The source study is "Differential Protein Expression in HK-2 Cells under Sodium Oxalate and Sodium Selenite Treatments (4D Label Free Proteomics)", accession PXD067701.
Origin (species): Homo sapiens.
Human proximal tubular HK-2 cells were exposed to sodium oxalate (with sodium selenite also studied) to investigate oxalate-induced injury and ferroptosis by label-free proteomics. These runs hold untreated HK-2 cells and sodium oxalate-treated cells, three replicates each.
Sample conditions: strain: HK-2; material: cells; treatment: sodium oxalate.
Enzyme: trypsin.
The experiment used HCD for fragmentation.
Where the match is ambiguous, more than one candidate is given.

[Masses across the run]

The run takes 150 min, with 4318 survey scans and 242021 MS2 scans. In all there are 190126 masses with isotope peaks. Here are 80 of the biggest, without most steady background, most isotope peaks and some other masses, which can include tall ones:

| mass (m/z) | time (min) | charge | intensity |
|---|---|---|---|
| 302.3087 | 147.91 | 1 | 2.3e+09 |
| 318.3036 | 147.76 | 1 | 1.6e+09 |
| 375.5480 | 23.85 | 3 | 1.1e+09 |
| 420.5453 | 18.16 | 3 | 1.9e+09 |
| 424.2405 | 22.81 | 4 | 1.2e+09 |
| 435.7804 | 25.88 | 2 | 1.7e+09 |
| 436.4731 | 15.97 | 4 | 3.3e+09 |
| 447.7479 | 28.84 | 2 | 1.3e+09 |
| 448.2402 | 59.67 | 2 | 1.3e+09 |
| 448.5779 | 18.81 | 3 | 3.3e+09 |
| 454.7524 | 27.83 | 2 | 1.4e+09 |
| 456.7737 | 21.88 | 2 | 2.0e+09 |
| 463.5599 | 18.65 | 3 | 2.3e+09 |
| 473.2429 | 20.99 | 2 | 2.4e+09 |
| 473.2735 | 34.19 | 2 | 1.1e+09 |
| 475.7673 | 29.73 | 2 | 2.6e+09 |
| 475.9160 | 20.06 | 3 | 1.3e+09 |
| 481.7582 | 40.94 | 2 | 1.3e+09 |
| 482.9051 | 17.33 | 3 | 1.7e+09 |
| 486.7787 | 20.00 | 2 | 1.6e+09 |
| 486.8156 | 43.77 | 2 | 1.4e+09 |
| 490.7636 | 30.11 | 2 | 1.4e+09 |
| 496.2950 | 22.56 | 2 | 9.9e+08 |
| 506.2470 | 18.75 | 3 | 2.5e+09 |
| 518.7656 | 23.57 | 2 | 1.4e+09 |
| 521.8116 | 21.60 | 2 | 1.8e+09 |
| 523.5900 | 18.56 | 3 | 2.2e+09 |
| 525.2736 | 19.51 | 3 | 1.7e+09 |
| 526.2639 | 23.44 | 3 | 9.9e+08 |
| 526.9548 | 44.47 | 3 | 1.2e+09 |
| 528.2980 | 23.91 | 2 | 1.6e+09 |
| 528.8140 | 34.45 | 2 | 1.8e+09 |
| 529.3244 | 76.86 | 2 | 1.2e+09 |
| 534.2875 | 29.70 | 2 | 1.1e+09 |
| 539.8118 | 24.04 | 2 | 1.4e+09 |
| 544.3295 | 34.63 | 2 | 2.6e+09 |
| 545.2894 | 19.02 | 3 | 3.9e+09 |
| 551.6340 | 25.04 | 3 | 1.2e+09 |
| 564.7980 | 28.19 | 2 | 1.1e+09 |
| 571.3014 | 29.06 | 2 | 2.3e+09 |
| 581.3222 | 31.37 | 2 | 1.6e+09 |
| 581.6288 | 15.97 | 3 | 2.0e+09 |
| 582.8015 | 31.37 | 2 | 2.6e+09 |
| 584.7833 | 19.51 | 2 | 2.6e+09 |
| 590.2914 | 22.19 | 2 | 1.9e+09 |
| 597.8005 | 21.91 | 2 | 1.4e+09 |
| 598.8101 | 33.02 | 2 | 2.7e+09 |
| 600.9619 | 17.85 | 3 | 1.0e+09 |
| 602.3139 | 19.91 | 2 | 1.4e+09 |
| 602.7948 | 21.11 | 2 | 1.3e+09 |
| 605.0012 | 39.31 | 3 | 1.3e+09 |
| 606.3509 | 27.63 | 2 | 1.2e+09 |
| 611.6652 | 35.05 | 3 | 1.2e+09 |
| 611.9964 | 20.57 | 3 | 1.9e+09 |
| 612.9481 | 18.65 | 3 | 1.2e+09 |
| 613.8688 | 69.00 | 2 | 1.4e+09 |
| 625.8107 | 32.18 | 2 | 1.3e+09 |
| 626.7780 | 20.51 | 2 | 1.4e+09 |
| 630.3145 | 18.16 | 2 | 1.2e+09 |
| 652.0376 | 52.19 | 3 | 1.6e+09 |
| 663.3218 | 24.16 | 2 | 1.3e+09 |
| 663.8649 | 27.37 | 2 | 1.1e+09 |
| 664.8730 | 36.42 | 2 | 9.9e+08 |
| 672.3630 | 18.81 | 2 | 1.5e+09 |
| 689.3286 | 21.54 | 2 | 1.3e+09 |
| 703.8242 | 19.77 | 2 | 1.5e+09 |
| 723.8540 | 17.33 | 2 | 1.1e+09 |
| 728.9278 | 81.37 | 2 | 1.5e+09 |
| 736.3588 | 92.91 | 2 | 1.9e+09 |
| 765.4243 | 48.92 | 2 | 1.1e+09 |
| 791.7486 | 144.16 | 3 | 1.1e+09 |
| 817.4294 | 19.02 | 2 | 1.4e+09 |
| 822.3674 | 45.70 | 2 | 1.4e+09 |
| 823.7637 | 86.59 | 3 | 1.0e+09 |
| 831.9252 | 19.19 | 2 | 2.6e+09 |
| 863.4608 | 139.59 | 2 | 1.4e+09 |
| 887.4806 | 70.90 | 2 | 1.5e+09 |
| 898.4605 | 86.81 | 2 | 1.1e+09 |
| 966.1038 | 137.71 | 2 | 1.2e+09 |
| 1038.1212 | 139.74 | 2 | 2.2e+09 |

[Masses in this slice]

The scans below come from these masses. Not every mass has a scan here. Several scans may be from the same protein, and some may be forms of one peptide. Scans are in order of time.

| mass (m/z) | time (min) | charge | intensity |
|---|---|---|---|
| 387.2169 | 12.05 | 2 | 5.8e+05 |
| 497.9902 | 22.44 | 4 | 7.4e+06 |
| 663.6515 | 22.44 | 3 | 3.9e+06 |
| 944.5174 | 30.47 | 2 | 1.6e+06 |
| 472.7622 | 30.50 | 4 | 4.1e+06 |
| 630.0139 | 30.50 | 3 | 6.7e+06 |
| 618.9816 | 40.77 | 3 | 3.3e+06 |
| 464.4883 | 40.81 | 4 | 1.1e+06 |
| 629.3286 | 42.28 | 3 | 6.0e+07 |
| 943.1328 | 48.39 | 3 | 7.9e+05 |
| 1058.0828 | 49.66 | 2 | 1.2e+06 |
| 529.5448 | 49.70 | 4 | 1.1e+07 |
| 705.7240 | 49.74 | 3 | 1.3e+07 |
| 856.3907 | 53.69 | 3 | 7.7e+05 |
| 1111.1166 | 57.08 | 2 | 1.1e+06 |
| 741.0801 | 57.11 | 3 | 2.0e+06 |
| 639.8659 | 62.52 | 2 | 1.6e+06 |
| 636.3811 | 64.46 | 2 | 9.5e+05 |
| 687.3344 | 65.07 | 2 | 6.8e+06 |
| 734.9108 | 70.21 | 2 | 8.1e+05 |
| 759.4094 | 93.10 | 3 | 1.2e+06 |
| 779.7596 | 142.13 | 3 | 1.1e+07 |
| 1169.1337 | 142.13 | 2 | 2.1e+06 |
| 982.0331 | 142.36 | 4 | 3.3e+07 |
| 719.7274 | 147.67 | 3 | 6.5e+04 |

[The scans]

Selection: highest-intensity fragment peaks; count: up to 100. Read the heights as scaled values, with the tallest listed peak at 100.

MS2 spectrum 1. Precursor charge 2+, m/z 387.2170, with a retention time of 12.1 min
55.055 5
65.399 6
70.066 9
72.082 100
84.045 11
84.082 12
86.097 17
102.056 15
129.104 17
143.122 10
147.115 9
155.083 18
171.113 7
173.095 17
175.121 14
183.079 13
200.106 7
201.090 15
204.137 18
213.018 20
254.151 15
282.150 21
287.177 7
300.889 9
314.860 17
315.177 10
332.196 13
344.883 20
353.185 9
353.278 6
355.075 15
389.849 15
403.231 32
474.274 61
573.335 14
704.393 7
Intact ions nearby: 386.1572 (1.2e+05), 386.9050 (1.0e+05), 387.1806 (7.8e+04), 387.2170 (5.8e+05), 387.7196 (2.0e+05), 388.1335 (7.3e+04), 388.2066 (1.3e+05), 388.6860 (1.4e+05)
Ranking:
* EAVAAQGK | 0.99
Source protein: Phosphoglycerate mutase 1 (PGAM1, P18669) (or a close relative)
Peak annotations:
  72.082 immonium V
  474.274 y5
  403.231 y4
  282.150 b3-H2O
  204.137 y2
  173.095 a2
  129.104 y1-H2O
  201.090 b2
  102.056 a1
  573.335 y6
  332.196 y3
  183.079 b2-H2O
  84.082 immonium K-NH3
  84.045 immonium E-H2O
  147.115 y1
  353.185 b4-H2O
  287.177 y6++
  200.106 AQ internal

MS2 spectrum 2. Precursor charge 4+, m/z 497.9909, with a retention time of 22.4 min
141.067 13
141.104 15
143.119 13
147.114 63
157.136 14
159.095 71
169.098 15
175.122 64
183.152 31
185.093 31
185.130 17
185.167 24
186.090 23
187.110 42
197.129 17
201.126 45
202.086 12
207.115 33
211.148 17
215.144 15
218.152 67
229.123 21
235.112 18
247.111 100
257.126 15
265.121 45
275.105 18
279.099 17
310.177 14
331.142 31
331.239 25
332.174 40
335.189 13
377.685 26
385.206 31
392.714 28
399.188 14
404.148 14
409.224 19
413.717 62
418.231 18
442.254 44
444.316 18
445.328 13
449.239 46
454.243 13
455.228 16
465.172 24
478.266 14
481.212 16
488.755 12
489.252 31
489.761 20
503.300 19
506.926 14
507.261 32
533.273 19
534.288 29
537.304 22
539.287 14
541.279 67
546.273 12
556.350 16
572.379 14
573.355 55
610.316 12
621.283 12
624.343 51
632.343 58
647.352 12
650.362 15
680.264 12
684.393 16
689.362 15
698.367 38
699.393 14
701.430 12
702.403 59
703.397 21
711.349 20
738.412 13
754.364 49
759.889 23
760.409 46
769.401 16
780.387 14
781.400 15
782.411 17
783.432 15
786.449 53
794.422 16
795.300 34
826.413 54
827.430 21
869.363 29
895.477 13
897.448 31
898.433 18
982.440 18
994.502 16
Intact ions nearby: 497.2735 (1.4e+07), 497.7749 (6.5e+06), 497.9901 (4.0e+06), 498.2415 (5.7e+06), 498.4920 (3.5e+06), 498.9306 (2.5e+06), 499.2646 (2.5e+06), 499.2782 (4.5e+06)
Ranking:
* SGWYDADLSPAGHEEAKR | 0.99
Source protein: Phosphoglycerate mutase 1 (PGAM1, P18669)
Peak annotations:
  159.095 immonium W
  541.279 y10++
  175.122 y1
  413.717 y7++
  632.343 y5
  826.413 y7
  449.239 y8++
  332.174 y9+++
  795.300 b7
  385.206 y6++
  331.142 b3
  489.252 y9-NH3++
  897.448 y8
  503.300 y4
  769.401 y6
  994.502 y9
  488.755 y9-H2O++
  680.264 b6

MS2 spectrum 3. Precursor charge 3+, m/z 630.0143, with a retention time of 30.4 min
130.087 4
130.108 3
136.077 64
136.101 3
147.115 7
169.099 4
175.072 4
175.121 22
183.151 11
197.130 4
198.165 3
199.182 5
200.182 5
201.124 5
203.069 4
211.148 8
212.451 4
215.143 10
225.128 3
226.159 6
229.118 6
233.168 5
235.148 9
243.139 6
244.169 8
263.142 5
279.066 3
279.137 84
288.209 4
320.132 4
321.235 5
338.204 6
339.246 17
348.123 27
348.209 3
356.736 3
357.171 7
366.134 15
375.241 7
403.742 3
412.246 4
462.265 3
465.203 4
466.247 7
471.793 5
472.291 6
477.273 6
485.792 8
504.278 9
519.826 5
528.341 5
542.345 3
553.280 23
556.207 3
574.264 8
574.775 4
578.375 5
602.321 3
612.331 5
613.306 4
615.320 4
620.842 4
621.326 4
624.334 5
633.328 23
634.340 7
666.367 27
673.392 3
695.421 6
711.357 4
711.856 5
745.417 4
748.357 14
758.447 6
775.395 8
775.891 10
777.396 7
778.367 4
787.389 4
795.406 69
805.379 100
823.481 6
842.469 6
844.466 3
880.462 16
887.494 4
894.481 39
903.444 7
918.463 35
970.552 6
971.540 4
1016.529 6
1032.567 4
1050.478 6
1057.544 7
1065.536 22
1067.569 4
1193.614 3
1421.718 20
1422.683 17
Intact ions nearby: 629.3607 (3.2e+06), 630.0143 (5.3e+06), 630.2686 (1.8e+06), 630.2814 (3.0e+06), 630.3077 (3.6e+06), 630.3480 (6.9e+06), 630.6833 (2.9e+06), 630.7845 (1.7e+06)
Ranking:
* KPIKPMQFLGDEETVR | 0.99
Source protein: Phosphoglycerate mutase 1 (PGAM1, P18669)
Peak annotations:
  805.379 y7
  918.463 y8
  633.328 y5
  1065.536 y9
  175.121 y1
  339.246 b3
  880.462 y15++
  748.357 y6
  775.891 y13++ iso1
  504.278 y4
  775.395 y13++
  485.792 b8++
  375.241 y3
  226.159 b2
  970.552 b8
  477.273 b8-NH3++
  695.421 b6
  823.481 b7
  321.235 b3-H2O
  624.334 precursor-NH3+++
  711.856 y12++ iso1
  711.357 y12++
  412.246 b7++
  615.320 y5-H2O
  1193.614 y10
  403.742 b7-NH3++
  198.165 a2

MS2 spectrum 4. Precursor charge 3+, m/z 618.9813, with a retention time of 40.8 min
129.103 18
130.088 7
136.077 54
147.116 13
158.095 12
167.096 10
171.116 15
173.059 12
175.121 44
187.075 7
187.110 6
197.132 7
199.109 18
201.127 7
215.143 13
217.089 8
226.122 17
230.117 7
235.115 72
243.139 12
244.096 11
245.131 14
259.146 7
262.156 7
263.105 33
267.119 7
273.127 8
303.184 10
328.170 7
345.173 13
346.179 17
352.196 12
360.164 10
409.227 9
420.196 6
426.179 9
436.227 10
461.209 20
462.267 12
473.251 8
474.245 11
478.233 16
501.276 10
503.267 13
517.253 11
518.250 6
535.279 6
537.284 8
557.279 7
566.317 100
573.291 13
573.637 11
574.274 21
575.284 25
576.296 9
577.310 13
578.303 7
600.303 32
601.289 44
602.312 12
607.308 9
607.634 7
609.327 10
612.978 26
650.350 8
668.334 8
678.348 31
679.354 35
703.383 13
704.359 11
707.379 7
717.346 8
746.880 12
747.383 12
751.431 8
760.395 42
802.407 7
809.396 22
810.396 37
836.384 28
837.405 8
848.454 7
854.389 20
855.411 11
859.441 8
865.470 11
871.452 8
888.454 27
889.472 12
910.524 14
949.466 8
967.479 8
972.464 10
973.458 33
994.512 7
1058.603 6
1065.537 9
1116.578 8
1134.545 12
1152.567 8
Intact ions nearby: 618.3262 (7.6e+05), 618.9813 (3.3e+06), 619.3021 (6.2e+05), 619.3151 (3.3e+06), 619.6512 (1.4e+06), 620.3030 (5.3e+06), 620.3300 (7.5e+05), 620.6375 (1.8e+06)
Ranking:
* HPQTGFADIQGHPFFR | 0.99
Source protein: Protein kinase C iota type (PRKCI, P41743)
Peak annotations:
  566.317 y4
  175.121 y1
  760.395 y6
  836.384 b8-H2O
  888.454 y7
  612.978 precursor-H2O+++
  854.389 b8
  573.291 y15+++
  345.173 b3-H2O
  703.383 y5
  158.095 y1-NH3
  747.383 y13++ iso1
  352.196 y5++
  1134.545 b11-H2O
  746.880 y13++
  436.227 y7-NH3++
  501.276 y8++
  949.466 b9-H2O
  1152.567 b11
  668.334 b6
  967.479 b9
  859.441 y15++
  1116.578 y9
  802.407 y14-NH3++

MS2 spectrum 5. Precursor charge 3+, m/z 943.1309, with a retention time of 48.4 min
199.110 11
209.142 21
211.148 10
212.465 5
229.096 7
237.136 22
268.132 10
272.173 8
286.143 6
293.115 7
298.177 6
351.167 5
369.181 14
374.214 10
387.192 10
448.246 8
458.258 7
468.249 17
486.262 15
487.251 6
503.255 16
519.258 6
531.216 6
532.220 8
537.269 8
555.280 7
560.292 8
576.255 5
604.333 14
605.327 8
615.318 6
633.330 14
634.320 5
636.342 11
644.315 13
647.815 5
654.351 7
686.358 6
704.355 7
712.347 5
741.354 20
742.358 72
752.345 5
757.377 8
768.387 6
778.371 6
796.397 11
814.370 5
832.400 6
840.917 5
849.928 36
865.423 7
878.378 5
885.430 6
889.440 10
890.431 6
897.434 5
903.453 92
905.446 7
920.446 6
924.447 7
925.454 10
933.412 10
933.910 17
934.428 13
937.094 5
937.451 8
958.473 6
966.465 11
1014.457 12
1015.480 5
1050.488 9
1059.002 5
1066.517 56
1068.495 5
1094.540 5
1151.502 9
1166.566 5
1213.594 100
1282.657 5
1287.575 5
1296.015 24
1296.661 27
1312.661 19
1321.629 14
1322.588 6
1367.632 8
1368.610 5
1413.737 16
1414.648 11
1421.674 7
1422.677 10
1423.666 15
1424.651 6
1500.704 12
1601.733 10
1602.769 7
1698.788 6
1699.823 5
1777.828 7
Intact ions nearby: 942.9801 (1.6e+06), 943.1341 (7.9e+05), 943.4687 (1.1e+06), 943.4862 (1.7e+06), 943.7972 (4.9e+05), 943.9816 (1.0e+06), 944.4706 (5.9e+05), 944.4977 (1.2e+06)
Ranking:
* HVFEQASNHPFLVGLHSC[+57.0215]FQTESR | 0.90
Source protein: Protein kinase C iota type (PRKCI, P41743)
Peak annotations:
  1213.594 y21-H2O++
  237.136 b2
  209.142 a2
  1321.629 y11
  1014.457 y8
  889.440 y15++
  1050.488 b9
  1151.502 y9
  937.451 precursor-NH3+++
  704.355 b12++
  832.400 y14-NH3++
  840.917 y14++
  897.434 y23+++
  576.255 y9++
  647.815 b11++
  712.347 b6
Probably mixed in: SVPTSTVFYPSDGVATEK, charge 2, m/z 942.98; its peaks: y4 448.246, y6 604.333, y9 903.453, y10 1066.517, y12 1312.661

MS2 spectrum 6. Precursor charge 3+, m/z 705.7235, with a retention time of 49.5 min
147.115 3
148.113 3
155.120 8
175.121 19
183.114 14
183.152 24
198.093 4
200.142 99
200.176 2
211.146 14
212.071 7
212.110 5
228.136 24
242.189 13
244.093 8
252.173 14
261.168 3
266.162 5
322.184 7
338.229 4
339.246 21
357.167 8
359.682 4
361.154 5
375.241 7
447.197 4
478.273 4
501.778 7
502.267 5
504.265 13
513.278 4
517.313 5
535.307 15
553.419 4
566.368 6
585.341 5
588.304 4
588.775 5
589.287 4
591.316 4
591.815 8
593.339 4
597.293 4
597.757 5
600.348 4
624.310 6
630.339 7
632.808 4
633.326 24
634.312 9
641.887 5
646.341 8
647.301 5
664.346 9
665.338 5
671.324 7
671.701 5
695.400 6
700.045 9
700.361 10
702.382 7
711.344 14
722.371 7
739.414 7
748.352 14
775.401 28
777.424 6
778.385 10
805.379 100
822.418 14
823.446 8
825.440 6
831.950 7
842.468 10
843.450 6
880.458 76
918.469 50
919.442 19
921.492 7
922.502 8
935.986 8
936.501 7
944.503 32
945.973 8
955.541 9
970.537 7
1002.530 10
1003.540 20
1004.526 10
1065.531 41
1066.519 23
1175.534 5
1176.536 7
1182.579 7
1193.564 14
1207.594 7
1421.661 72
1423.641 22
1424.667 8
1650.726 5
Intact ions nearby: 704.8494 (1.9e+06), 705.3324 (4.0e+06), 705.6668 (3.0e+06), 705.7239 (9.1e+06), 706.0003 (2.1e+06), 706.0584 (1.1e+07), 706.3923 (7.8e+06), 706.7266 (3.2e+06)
Relative to scan 3, the neutral mass is about 227.13 Da heavier. The peaks in common include scan 3's y5, y6, y7, y8, y9, y12++, y13++ and y15++. Moved by the same mass: scan 3's b3 to 566.368 (b5 here).
Ranking:
* NLKPIKPMQFLGDEETVR | 0.99
Source protein: Phosphoglycerate mutase 1 (PGAM1, P18669)
Peak annotations:
  805.379 y7
  200.142 a2
  880.458 y15++
  1421.661 y12
  918.469 y8
  1065.531 y9
  944.503 y16++
  775.401 y13++
  228.136 b2
  633.326 y5
  183.152 PI-CO internal
  175.121 y1
  1193.564 y10
  711.344 y12++
  748.352 y6
  211.146 PI internal
  242.189 LK internal
  700.045 precursor-NH3+++
  935.986 y16-NH3++
  921.492 b16++
  831.950 y14++
  1176.536 y10-NH3
  375.241 y3
  695.400 PIKPMQ internal
  566.368 b5
  588.775 y10-NH3++
  588.304 y10-H2O++
  597.293 y10++

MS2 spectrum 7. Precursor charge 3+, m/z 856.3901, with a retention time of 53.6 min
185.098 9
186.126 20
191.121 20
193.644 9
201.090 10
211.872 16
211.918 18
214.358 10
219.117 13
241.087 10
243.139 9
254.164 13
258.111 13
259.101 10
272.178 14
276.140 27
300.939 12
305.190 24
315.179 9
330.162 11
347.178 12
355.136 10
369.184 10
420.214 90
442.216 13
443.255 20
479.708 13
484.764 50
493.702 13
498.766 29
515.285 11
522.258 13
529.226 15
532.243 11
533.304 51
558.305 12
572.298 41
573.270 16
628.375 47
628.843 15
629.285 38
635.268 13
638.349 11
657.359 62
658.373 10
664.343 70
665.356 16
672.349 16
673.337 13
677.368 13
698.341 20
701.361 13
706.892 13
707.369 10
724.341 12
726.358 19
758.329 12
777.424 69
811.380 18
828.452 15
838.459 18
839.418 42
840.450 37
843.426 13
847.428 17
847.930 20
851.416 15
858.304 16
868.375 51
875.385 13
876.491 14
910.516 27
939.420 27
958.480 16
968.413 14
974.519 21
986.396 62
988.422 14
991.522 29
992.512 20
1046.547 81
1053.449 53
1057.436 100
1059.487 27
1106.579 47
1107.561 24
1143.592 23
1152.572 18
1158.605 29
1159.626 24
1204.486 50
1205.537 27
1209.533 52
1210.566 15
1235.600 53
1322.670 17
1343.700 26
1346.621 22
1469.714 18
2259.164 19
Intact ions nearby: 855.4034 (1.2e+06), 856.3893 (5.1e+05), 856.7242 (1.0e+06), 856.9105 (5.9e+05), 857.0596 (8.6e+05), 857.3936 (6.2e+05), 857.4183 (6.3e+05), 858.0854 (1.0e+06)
Ranking:
* AEVC[+57.0215]HTC[+57.0215]GAAFQEDDVIMLN[+0.9840]GTK | 0.90
Source protein: Replication termination factor 2 (RTF2, Q9BY42)
Peak annotations:
  1057.436 b10
  420.214 y4
  664.343 y6
  777.424 y7
  986.396 b9
  1235.600 y11
  533.304 y5
  991.522 y9
  305.190 y3
  1346.621 y12-NH3
  529.226 b10++
  876.491 y8
  673.337 y12-H2O++
  493.702 b9++
  347.178 AFQ internal
  515.285 y5-H2O
  201.090 b2

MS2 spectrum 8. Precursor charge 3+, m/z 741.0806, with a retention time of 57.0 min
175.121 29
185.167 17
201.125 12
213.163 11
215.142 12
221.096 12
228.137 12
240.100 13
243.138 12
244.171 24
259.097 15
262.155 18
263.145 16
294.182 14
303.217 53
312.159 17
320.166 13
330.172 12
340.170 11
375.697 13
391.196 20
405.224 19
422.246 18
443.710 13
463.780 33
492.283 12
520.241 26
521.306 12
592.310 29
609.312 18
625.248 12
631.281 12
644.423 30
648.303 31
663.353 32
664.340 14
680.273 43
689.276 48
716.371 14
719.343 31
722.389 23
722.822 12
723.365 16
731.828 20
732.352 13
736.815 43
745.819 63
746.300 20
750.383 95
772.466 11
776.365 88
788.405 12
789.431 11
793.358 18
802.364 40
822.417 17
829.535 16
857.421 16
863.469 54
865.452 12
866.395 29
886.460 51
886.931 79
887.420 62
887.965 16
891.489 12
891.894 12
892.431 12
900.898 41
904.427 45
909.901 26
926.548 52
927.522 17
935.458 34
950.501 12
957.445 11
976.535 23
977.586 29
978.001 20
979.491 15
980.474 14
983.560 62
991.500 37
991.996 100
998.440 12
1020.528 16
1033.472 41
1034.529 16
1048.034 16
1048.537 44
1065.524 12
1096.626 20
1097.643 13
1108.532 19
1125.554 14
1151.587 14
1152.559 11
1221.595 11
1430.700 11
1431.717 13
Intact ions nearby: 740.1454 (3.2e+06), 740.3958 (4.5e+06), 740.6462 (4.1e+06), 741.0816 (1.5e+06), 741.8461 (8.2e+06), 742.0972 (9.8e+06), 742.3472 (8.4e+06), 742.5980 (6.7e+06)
Ranking:
* VLSGGPTQQQELGPGQGSVLLR | 0.90
Source protein: Collagen alpha-1(VII) chain (COL7A1, Q02388)
Peak annotations:
  983.560 y10
  926.548 y9
  463.780 y9++
  175.121 y1
  722.389 b8-H2O
  1096.626 y11
  1108.532 b11-NH3
  185.167 a2
  723.365 b8-NH3
  979.491 b10-NH3
  1125.554 b11
  1431.717 b15-H2O
  492.283 y10++
  213.163 b2
  1221.595 b12-NH3
  772.466 y7

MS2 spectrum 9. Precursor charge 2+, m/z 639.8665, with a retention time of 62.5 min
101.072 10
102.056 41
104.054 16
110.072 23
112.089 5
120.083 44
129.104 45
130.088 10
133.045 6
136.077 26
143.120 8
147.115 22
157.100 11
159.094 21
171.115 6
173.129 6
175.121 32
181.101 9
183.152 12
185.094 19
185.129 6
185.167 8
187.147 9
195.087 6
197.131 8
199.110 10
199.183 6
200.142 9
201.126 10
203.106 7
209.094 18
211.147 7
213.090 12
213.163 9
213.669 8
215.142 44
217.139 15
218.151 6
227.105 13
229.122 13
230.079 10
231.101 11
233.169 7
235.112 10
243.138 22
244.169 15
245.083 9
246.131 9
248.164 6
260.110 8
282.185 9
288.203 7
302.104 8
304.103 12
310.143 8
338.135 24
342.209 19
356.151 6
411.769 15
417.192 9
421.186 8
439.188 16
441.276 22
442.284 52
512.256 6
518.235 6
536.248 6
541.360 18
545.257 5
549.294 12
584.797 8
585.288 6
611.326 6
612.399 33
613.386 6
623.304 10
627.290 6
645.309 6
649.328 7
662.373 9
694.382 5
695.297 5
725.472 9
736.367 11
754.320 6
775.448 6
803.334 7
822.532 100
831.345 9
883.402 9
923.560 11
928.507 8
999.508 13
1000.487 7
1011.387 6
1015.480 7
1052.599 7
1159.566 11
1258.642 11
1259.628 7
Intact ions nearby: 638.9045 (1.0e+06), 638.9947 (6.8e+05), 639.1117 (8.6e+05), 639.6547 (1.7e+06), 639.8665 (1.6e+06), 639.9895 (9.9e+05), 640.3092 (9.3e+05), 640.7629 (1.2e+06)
Ranking:
* EPETPLAVPGLR | 0.99
Source protein: Collagen alpha-1(VII) chain (COL7A1, Q02388)
Peak annotations:
  822.532 y8
  442.284 y4
  102.056 a1
  612.399 y6
  175.121 y1
  338.135 b3-H2O
  541.360 y5
  209.094 b2-H2O
  439.188 b4-H2O
  411.769 y8++
  227.105 b2
  923.560 y9
  199.110 a2
  282.185 PLA internal
  725.472 y7
  1052.599 y10
  649.328 b6-H2O
  288.203 y2
  356.151 b3
  536.248 b5-H2O
  112.089 immonium R-NH3

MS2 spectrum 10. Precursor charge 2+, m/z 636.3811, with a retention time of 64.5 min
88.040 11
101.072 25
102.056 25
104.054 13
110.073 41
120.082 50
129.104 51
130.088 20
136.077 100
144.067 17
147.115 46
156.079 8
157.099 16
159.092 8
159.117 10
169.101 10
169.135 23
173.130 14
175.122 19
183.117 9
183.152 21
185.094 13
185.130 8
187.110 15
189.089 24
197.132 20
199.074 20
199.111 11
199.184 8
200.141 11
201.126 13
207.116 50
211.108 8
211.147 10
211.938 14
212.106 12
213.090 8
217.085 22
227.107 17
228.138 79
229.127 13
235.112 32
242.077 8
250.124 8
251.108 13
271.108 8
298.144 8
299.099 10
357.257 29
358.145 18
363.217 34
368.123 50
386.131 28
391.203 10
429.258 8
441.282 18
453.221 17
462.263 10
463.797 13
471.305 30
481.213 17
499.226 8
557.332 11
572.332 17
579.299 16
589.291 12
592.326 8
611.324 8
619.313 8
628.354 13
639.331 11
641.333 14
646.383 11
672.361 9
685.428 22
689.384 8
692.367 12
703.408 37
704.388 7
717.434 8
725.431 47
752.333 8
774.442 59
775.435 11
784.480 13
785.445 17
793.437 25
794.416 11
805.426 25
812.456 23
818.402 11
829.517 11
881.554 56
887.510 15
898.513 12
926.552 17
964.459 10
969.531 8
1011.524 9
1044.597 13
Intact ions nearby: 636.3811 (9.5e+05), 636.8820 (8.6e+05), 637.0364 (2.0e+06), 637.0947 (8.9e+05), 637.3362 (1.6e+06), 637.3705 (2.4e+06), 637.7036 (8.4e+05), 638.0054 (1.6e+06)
Ranking:
* INYPVLTPNLK | 0.99
Source protein: Hydroxymethylglutaryl-CoA lyase, mitochondrial (HMGCL, P35914)
Peak annotations:
  136.077 immonium Y
  228.138 b2
  881.554 y8
  129.104 y1-H2O
  147.115 y1
  471.305 y4
  685.428 y6
  130.088 y1-NH3
  441.282 y8++
  572.332 y5
  784.480 y7
  1044.597 y9
  898.513 b8
  200.141 a2
  391.203 b3
  211.108 b2-NH3

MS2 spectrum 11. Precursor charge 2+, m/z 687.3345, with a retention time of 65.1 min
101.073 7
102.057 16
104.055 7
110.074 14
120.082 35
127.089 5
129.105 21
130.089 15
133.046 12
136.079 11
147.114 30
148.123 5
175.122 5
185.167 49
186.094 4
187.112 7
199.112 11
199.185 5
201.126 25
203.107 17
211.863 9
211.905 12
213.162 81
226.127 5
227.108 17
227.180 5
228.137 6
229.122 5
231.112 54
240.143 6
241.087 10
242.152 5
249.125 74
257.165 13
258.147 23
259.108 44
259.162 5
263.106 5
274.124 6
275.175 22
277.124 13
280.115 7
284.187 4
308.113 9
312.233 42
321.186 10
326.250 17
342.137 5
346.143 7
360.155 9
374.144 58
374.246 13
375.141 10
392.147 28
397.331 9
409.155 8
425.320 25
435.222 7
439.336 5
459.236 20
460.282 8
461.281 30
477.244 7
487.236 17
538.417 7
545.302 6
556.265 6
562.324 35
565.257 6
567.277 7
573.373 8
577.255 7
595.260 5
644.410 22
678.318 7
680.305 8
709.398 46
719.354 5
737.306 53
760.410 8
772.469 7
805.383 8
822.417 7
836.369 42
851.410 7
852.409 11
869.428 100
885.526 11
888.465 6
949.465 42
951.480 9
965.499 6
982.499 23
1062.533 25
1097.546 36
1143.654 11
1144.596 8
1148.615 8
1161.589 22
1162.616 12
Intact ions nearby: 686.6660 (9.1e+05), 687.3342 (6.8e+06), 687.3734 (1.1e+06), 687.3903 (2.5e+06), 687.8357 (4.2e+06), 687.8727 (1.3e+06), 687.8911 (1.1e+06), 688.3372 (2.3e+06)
Ranking:
* EFDIC[+57.0215]FTSVQK | 0.99
Source protein: Phosphoglycerate mutase 1 (PGAM1, P18669)
Peak annotations:
  869.428 y7
  249.125 a2
  374.144 b3-H2O
  709.398 y6
  259.108 b2-H2O
  1097.546 y9
  562.324 y5
  120.082 immonium F
  147.114 y1
  461.281 y4
  392.147 b3
  982.499 y8
  258.147 y2-NH3
  275.175 y2
  129.105 y1-H2O
  102.057 a1
  130.089 y1-NH3
  374.246 y3
  257.165 y2-H2O
  277.124 b2
  133.046 immonium C(cam)
  852.409 y7-NH3
  101.073 immonium Q
  678.318 precursor-H2O++
  851.410 y7-H2O
  435.222 y7++
  545.302 y5-NH3
  965.499 y8-NH3

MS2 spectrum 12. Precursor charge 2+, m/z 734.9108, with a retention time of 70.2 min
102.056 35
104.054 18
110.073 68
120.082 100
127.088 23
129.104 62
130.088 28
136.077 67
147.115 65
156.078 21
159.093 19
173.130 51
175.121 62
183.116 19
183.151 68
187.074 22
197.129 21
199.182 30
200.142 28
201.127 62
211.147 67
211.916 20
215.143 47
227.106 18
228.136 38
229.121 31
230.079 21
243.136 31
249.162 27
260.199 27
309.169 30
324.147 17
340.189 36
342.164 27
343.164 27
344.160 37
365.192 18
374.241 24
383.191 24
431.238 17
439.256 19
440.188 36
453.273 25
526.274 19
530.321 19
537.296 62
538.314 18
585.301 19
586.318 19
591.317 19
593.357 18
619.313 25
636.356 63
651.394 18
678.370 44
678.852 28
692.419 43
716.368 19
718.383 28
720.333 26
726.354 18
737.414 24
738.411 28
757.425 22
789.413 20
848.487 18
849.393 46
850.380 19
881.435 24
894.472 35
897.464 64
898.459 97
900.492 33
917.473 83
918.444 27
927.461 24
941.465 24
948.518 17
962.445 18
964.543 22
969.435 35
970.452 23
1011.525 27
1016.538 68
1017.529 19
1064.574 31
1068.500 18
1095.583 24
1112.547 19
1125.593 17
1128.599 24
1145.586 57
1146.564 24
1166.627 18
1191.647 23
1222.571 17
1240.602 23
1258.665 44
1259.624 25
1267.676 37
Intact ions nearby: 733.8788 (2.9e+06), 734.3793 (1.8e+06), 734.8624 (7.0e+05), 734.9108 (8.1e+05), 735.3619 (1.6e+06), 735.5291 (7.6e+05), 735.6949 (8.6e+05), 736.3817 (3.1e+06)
Ranking:
* LPLEVC[+57.0215]NIVAGQR | 0.99
Source protein: Protein argonaute-2 (AGO2, Q9UKV8) (or a close relative)
Peak annotations:
  917.473 y8
  1016.538 y9
  183.151 a2
  211.147 b2
  175.121 y1
  1145.586 y10
  678.370 y12++
  1258.665 y11
  102.056 immonium E
  453.273 b4
  757.425 y7
  1166.627 b11
  431.238 y4

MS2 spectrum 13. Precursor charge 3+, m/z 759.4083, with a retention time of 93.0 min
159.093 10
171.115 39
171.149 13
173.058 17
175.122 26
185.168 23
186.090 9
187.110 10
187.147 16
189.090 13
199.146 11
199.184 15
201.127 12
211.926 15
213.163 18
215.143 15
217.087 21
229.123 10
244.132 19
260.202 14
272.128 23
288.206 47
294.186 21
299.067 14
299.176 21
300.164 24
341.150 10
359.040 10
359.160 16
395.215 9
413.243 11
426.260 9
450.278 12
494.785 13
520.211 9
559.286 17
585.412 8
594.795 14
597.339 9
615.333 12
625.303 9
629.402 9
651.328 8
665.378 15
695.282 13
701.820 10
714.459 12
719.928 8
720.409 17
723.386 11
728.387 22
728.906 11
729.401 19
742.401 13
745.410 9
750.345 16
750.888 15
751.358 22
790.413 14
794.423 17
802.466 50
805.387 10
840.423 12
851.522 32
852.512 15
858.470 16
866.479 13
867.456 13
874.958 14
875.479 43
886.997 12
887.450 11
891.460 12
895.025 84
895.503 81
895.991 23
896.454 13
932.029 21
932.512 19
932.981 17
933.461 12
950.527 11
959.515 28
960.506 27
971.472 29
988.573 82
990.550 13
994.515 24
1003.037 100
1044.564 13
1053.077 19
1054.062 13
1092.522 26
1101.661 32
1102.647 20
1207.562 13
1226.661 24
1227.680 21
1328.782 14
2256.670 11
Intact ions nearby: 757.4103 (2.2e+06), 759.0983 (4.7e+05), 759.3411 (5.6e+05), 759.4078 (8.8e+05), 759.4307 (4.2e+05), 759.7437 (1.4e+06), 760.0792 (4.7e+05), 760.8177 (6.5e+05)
Ranking:
* DGVSEGQFQQVLHHELLAIR | 0.99
Source protein: Protein argonaute-2 (AGO2, Q9UKV8)
Peak annotations:
  1003.037 y17++
  988.573 y8
  802.466 y13++
  288.206 y2
  1101.661 y9
  851.522 y7
  959.515 y16++
  175.122 y1
  994.515 y17-NH3++
  272.128 b3
  244.132 a3
  720.409 y12-NH3++
  173.058 b2
  359.160 b4
  1328.782 y11
  494.785 y8++
  866.479 y14++
  714.459 y6
  950.527 y16-H2O++
  341.150 b4-H2O
  426.260 y7++
  585.412 y5
  719.928 y12-H2O++

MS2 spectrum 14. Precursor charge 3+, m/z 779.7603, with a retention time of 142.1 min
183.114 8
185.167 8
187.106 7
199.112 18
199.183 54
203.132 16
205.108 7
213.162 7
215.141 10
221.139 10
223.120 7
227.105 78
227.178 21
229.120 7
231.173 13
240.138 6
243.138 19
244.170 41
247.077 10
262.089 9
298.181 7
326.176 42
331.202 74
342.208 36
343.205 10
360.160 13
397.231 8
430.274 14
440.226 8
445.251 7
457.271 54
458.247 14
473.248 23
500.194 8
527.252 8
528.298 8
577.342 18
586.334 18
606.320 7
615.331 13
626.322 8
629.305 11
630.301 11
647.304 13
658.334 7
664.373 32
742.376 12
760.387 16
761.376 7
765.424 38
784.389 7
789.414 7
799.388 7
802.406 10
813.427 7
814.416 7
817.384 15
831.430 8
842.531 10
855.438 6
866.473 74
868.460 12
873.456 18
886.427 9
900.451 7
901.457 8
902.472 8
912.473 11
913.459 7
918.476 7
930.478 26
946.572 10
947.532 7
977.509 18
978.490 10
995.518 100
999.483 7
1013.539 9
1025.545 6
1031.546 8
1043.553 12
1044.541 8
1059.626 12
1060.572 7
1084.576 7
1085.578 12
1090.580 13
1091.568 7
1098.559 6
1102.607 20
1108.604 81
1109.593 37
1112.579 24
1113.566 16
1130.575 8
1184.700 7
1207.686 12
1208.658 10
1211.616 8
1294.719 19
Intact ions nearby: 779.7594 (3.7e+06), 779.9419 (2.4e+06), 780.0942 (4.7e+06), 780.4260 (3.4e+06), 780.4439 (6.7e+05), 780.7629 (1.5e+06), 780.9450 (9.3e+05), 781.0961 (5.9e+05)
Ranking:
* LIDMLSEAGLSVIETTSFVSPK | 0.99
Source protein: Hydroxymethylglutaryl-CoA lyase, mitochondrial (HMGCL, P35914)
Peak annotations:
  995.518 y9
  1108.604 y10
  866.473 y8
  331.202 y3
  199.183 a2
  244.170 y2
  765.424 y7
  342.208 b3
  664.373 y6
  930.478 b9
  1112.579 y21++
  473.248 b4
  227.178 b2
  1294.719 y12
  243.138 IE internal
  577.342 y5
  977.509 y9-H2O
  586.334 b5
  873.456 b8
  430.274 y4
  360.160 IDM internal
  1090.580 y10-H2O
  1043.553 b10
  1207.686 y11
  912.473 b9-H2O
  215.141 IE-CO internal
  247.077 DM internal
  802.406 b7
  978.490 y9-NH3
  1130.575 b11
  185.167 VI-CO internal
  902.472 a9
  445.251 a4
  1091.568 y10-NH3
  213.162 VI internal
  784.389 b7-H2O
  229.120 ID internal
  855.438 b8-H2O
  1025.545 b10-H2O

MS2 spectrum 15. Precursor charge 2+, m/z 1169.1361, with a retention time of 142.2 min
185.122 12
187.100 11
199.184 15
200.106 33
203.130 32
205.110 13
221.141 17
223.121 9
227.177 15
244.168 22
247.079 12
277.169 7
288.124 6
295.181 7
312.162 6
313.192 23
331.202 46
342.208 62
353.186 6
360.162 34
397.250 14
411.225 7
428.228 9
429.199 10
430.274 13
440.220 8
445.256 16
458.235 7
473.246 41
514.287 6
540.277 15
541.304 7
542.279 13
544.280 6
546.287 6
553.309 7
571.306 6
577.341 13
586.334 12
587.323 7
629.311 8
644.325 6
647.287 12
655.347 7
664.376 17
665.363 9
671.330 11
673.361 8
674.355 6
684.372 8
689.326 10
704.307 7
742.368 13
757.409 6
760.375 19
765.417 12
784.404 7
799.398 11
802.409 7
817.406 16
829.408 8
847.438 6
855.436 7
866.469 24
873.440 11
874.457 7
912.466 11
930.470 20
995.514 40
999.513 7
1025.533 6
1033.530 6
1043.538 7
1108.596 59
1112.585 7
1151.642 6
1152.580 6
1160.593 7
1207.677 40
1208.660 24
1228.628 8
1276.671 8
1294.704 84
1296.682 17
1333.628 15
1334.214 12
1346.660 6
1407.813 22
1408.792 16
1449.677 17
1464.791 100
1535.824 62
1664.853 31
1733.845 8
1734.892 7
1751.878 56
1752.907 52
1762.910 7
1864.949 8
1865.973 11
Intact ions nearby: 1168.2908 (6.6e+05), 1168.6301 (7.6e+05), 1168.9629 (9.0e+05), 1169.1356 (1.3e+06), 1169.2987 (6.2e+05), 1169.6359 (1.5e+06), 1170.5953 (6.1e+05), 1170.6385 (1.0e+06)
Same neutral mass as scan 14, in a different charge state and at about the same time. Shared peaks include that scan's y6, y7, y8, y9, y10, y11, y12 and y21++.
Ranking:
* LIDMLSEAGLSVIETTSFVSPK | 0.99
Source protein: Hydroxymethylglutaryl-CoA lyase, mitochondrial (HMGCL, P35914)
Peak annotations:
  1464.791 y14
  1294.704 y12
  342.208 b3
  1535.824 y15
  1108.596 y10
  1751.878 y17
  331.202 y3
  473.246 b4
  1207.677 y11
  995.514 y9
  360.162 IDM internal
  1664.853 y16
  866.469 y8
  313.192 y3-H2O
  244.168 y2
  1407.813 y13
  930.470 b9
  664.376 y6
  199.184 a2
  227.177 b2
  577.341 y5
  430.274 y4
  765.417 y7
  247.079 DM internal
  586.334 b5
  912.466 b9-H2O
  873.440 b8
  1276.671 y12-H2O
  673.361 b6
  1112.585 y21++
  1043.538 b10
  655.347 b6-H2O
  855.436 b8-H2O
  802.409 b7
  1160.593 precursor-NH3++
  1734.892 y17-NH3
  784.404 b7-H2O
  288.124 SEA internal
  1025.533 b10-H2O

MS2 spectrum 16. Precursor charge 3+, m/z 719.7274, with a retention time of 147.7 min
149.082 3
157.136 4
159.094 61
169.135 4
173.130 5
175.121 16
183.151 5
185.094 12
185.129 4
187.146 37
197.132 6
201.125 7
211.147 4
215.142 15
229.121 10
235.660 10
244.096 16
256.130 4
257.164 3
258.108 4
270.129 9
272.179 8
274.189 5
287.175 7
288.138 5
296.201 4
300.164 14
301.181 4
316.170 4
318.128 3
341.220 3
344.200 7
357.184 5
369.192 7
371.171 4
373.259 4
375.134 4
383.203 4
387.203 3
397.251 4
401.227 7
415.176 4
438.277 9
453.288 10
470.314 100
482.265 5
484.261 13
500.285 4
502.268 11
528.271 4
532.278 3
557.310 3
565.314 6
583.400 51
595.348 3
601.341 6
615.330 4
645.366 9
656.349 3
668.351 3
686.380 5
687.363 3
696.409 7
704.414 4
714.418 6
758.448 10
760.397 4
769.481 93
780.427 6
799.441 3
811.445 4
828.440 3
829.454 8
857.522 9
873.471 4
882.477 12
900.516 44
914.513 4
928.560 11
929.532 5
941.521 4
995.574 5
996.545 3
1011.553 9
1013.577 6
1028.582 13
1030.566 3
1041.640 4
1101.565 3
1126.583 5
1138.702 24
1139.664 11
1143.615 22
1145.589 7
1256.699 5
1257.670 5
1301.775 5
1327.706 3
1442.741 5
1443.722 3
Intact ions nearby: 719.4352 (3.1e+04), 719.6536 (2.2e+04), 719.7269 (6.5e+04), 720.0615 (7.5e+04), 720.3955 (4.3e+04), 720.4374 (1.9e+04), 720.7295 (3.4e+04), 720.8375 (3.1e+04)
Ranking:
* TLWTVLDAIDQMWLPVVR picked at isotope +1 | 0.90
Source protein: Phosphoglycerate mutase 1 (PGAM1, P18669) (or a close relative)
Peak annotations:
  470.314 y4
  769.481 y6
  159.094 immonium W
  583.400 y5
  900.516 y7
  187.146 a2
  1143.615 y9
  175.121 y1
  244.096 DQ internal
  215.142 b2
  1028.582 y8
  484.261 b4-H2O
  882.477 b8-H2O
  502.268 b4
  453.288 y4-NH3
  229.121 LD internal
  235.660 y4++
  1011.553 y8-NH3
  270.129 WT-H2O internal
  829.454 b7
  696.409 b6-H2O
  401.227 b3
  201.125 TV internal
  197.132 b2-H2O
  1013.577 b9
  714.418 b6
  601.341 b5
  288.138 WT internal
  1256.699 y10
  1126.583 y9-NH3
  995.574 b9-H2O
  274.189 y2
  183.151 LP-CO internal
  1442.741 y12
  173.130 TV-CO internal
  185.129 AI internal
  157.136 AI-CO internal
  211.147 LP internal
  528.271 MWLP internal
  296.201 PVV internal
  375.134 DQM internal
  811.445 b7-H2O
  373.259 y3
  257.164 y2-NH3
  318.128 MW internal

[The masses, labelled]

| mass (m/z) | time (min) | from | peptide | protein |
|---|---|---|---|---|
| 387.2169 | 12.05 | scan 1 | EAVAAQGK | PGAM1 (or a close relative) |
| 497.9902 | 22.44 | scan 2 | SGWYDADLSPAGHEEAKR | PGAM1 |
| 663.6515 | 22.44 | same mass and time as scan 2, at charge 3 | SGWYDADLSPAGHEEAKR | PGAM1 |
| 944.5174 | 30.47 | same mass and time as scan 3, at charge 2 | KPIKPMQFLGDEETVR | PGAM1 |
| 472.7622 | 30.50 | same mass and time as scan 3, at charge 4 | KPIKPMQFLGDEETVR | PGAM1 |
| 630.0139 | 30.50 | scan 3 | KPIKPMQFLGDEETVR | PGAM1 |
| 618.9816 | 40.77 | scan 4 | HPQTGFADIQGHPFFR | PRKCI |
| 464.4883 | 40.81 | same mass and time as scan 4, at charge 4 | HPQTGFADIQGHPFFR | PRKCI |
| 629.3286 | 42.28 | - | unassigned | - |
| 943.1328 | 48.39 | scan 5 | HVFEQASNHPFLVGLHSC[+57.0215]FQTESR | PRKCI |
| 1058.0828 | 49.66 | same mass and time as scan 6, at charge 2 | NLKPIKPMQFLGDEETVR | PGAM1 |
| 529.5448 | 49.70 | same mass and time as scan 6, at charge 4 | NLKPIKPMQFLGDEETVR | PGAM1 |
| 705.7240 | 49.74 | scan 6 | NLKPIKPMQFLGDEETVR | PGAM1 |
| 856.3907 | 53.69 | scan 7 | AEVC[+57.0215]HTC[+57.0215]GAAFQEDDVIMLN[+0.9840]GTK | RTF2 |
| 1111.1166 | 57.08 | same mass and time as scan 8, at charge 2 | VLSGGPTQQQELGPGQGSVLLR | COL7A1 |
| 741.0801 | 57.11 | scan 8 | VLSGGPTQQQELGPGQGSVLLR | COL7A1 |
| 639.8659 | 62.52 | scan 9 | EPETPLAVPGLR | COL7A1 |
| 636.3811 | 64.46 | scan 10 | INYPVLTPNLK | HMGCL |
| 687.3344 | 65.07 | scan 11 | EFDIC[+57.0215]FTSVQK | PGAM1 |
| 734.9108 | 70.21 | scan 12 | LPLEVC[+57.0215]NIVAGQR | AGO2 (or a close relative) |
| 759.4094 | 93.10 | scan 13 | DGVSEGQFQQVLHHELLAIR | AGO2 |
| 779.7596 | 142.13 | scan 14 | LIDMLSEAGLSVIETTSFVSPK | HMGCL |
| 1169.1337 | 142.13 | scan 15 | LIDMLSEAGLSVIETTSFVSPK | HMGCL |
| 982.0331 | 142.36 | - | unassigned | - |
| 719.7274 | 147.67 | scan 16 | TLWTVLDAIDQMWLPVVR picked at isotope +1 | PGAM1 (or a close relative) |

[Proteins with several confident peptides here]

- Scans 1, 2, 3, 6, 11 and 16: 6 peptides of Phosphoglycerate mutase 1 (PGAM1, P18669). These scans cover residues 23-40, 51-61, 66-83, 223-240 and 244-251 of its 254 residues. 2 of the peptides could also come from a close relative.
- Scans 4 and 5: 2 peptides of Protein kinase C iota type (PRKCI, P41743). These scans cover residues 304-327 and 508-523 of its 596 residues.
- Scans 8 and 9: 2 peptides of Collagen alpha-1(VII) chain (COL7A1, Q02388). These scans cover residues 362-383 and 594-605 of its 2944 residues.
- Scans 10, 14 and 15: 2 peptides of Hydroxymethylglutaryl-CoA lyase, mitochondrial (HMGCL, P35914). These scans cover residues 59-80 and 101-111 of its 325 residues.
- Scans 12 and 13: 2 peptides of Protein argonaute-2 (AGO2, Q9UKV8). These scans cover residues 339-351 and 669-688 of its 859 residues. 1 of the peptides could also come from a close relative.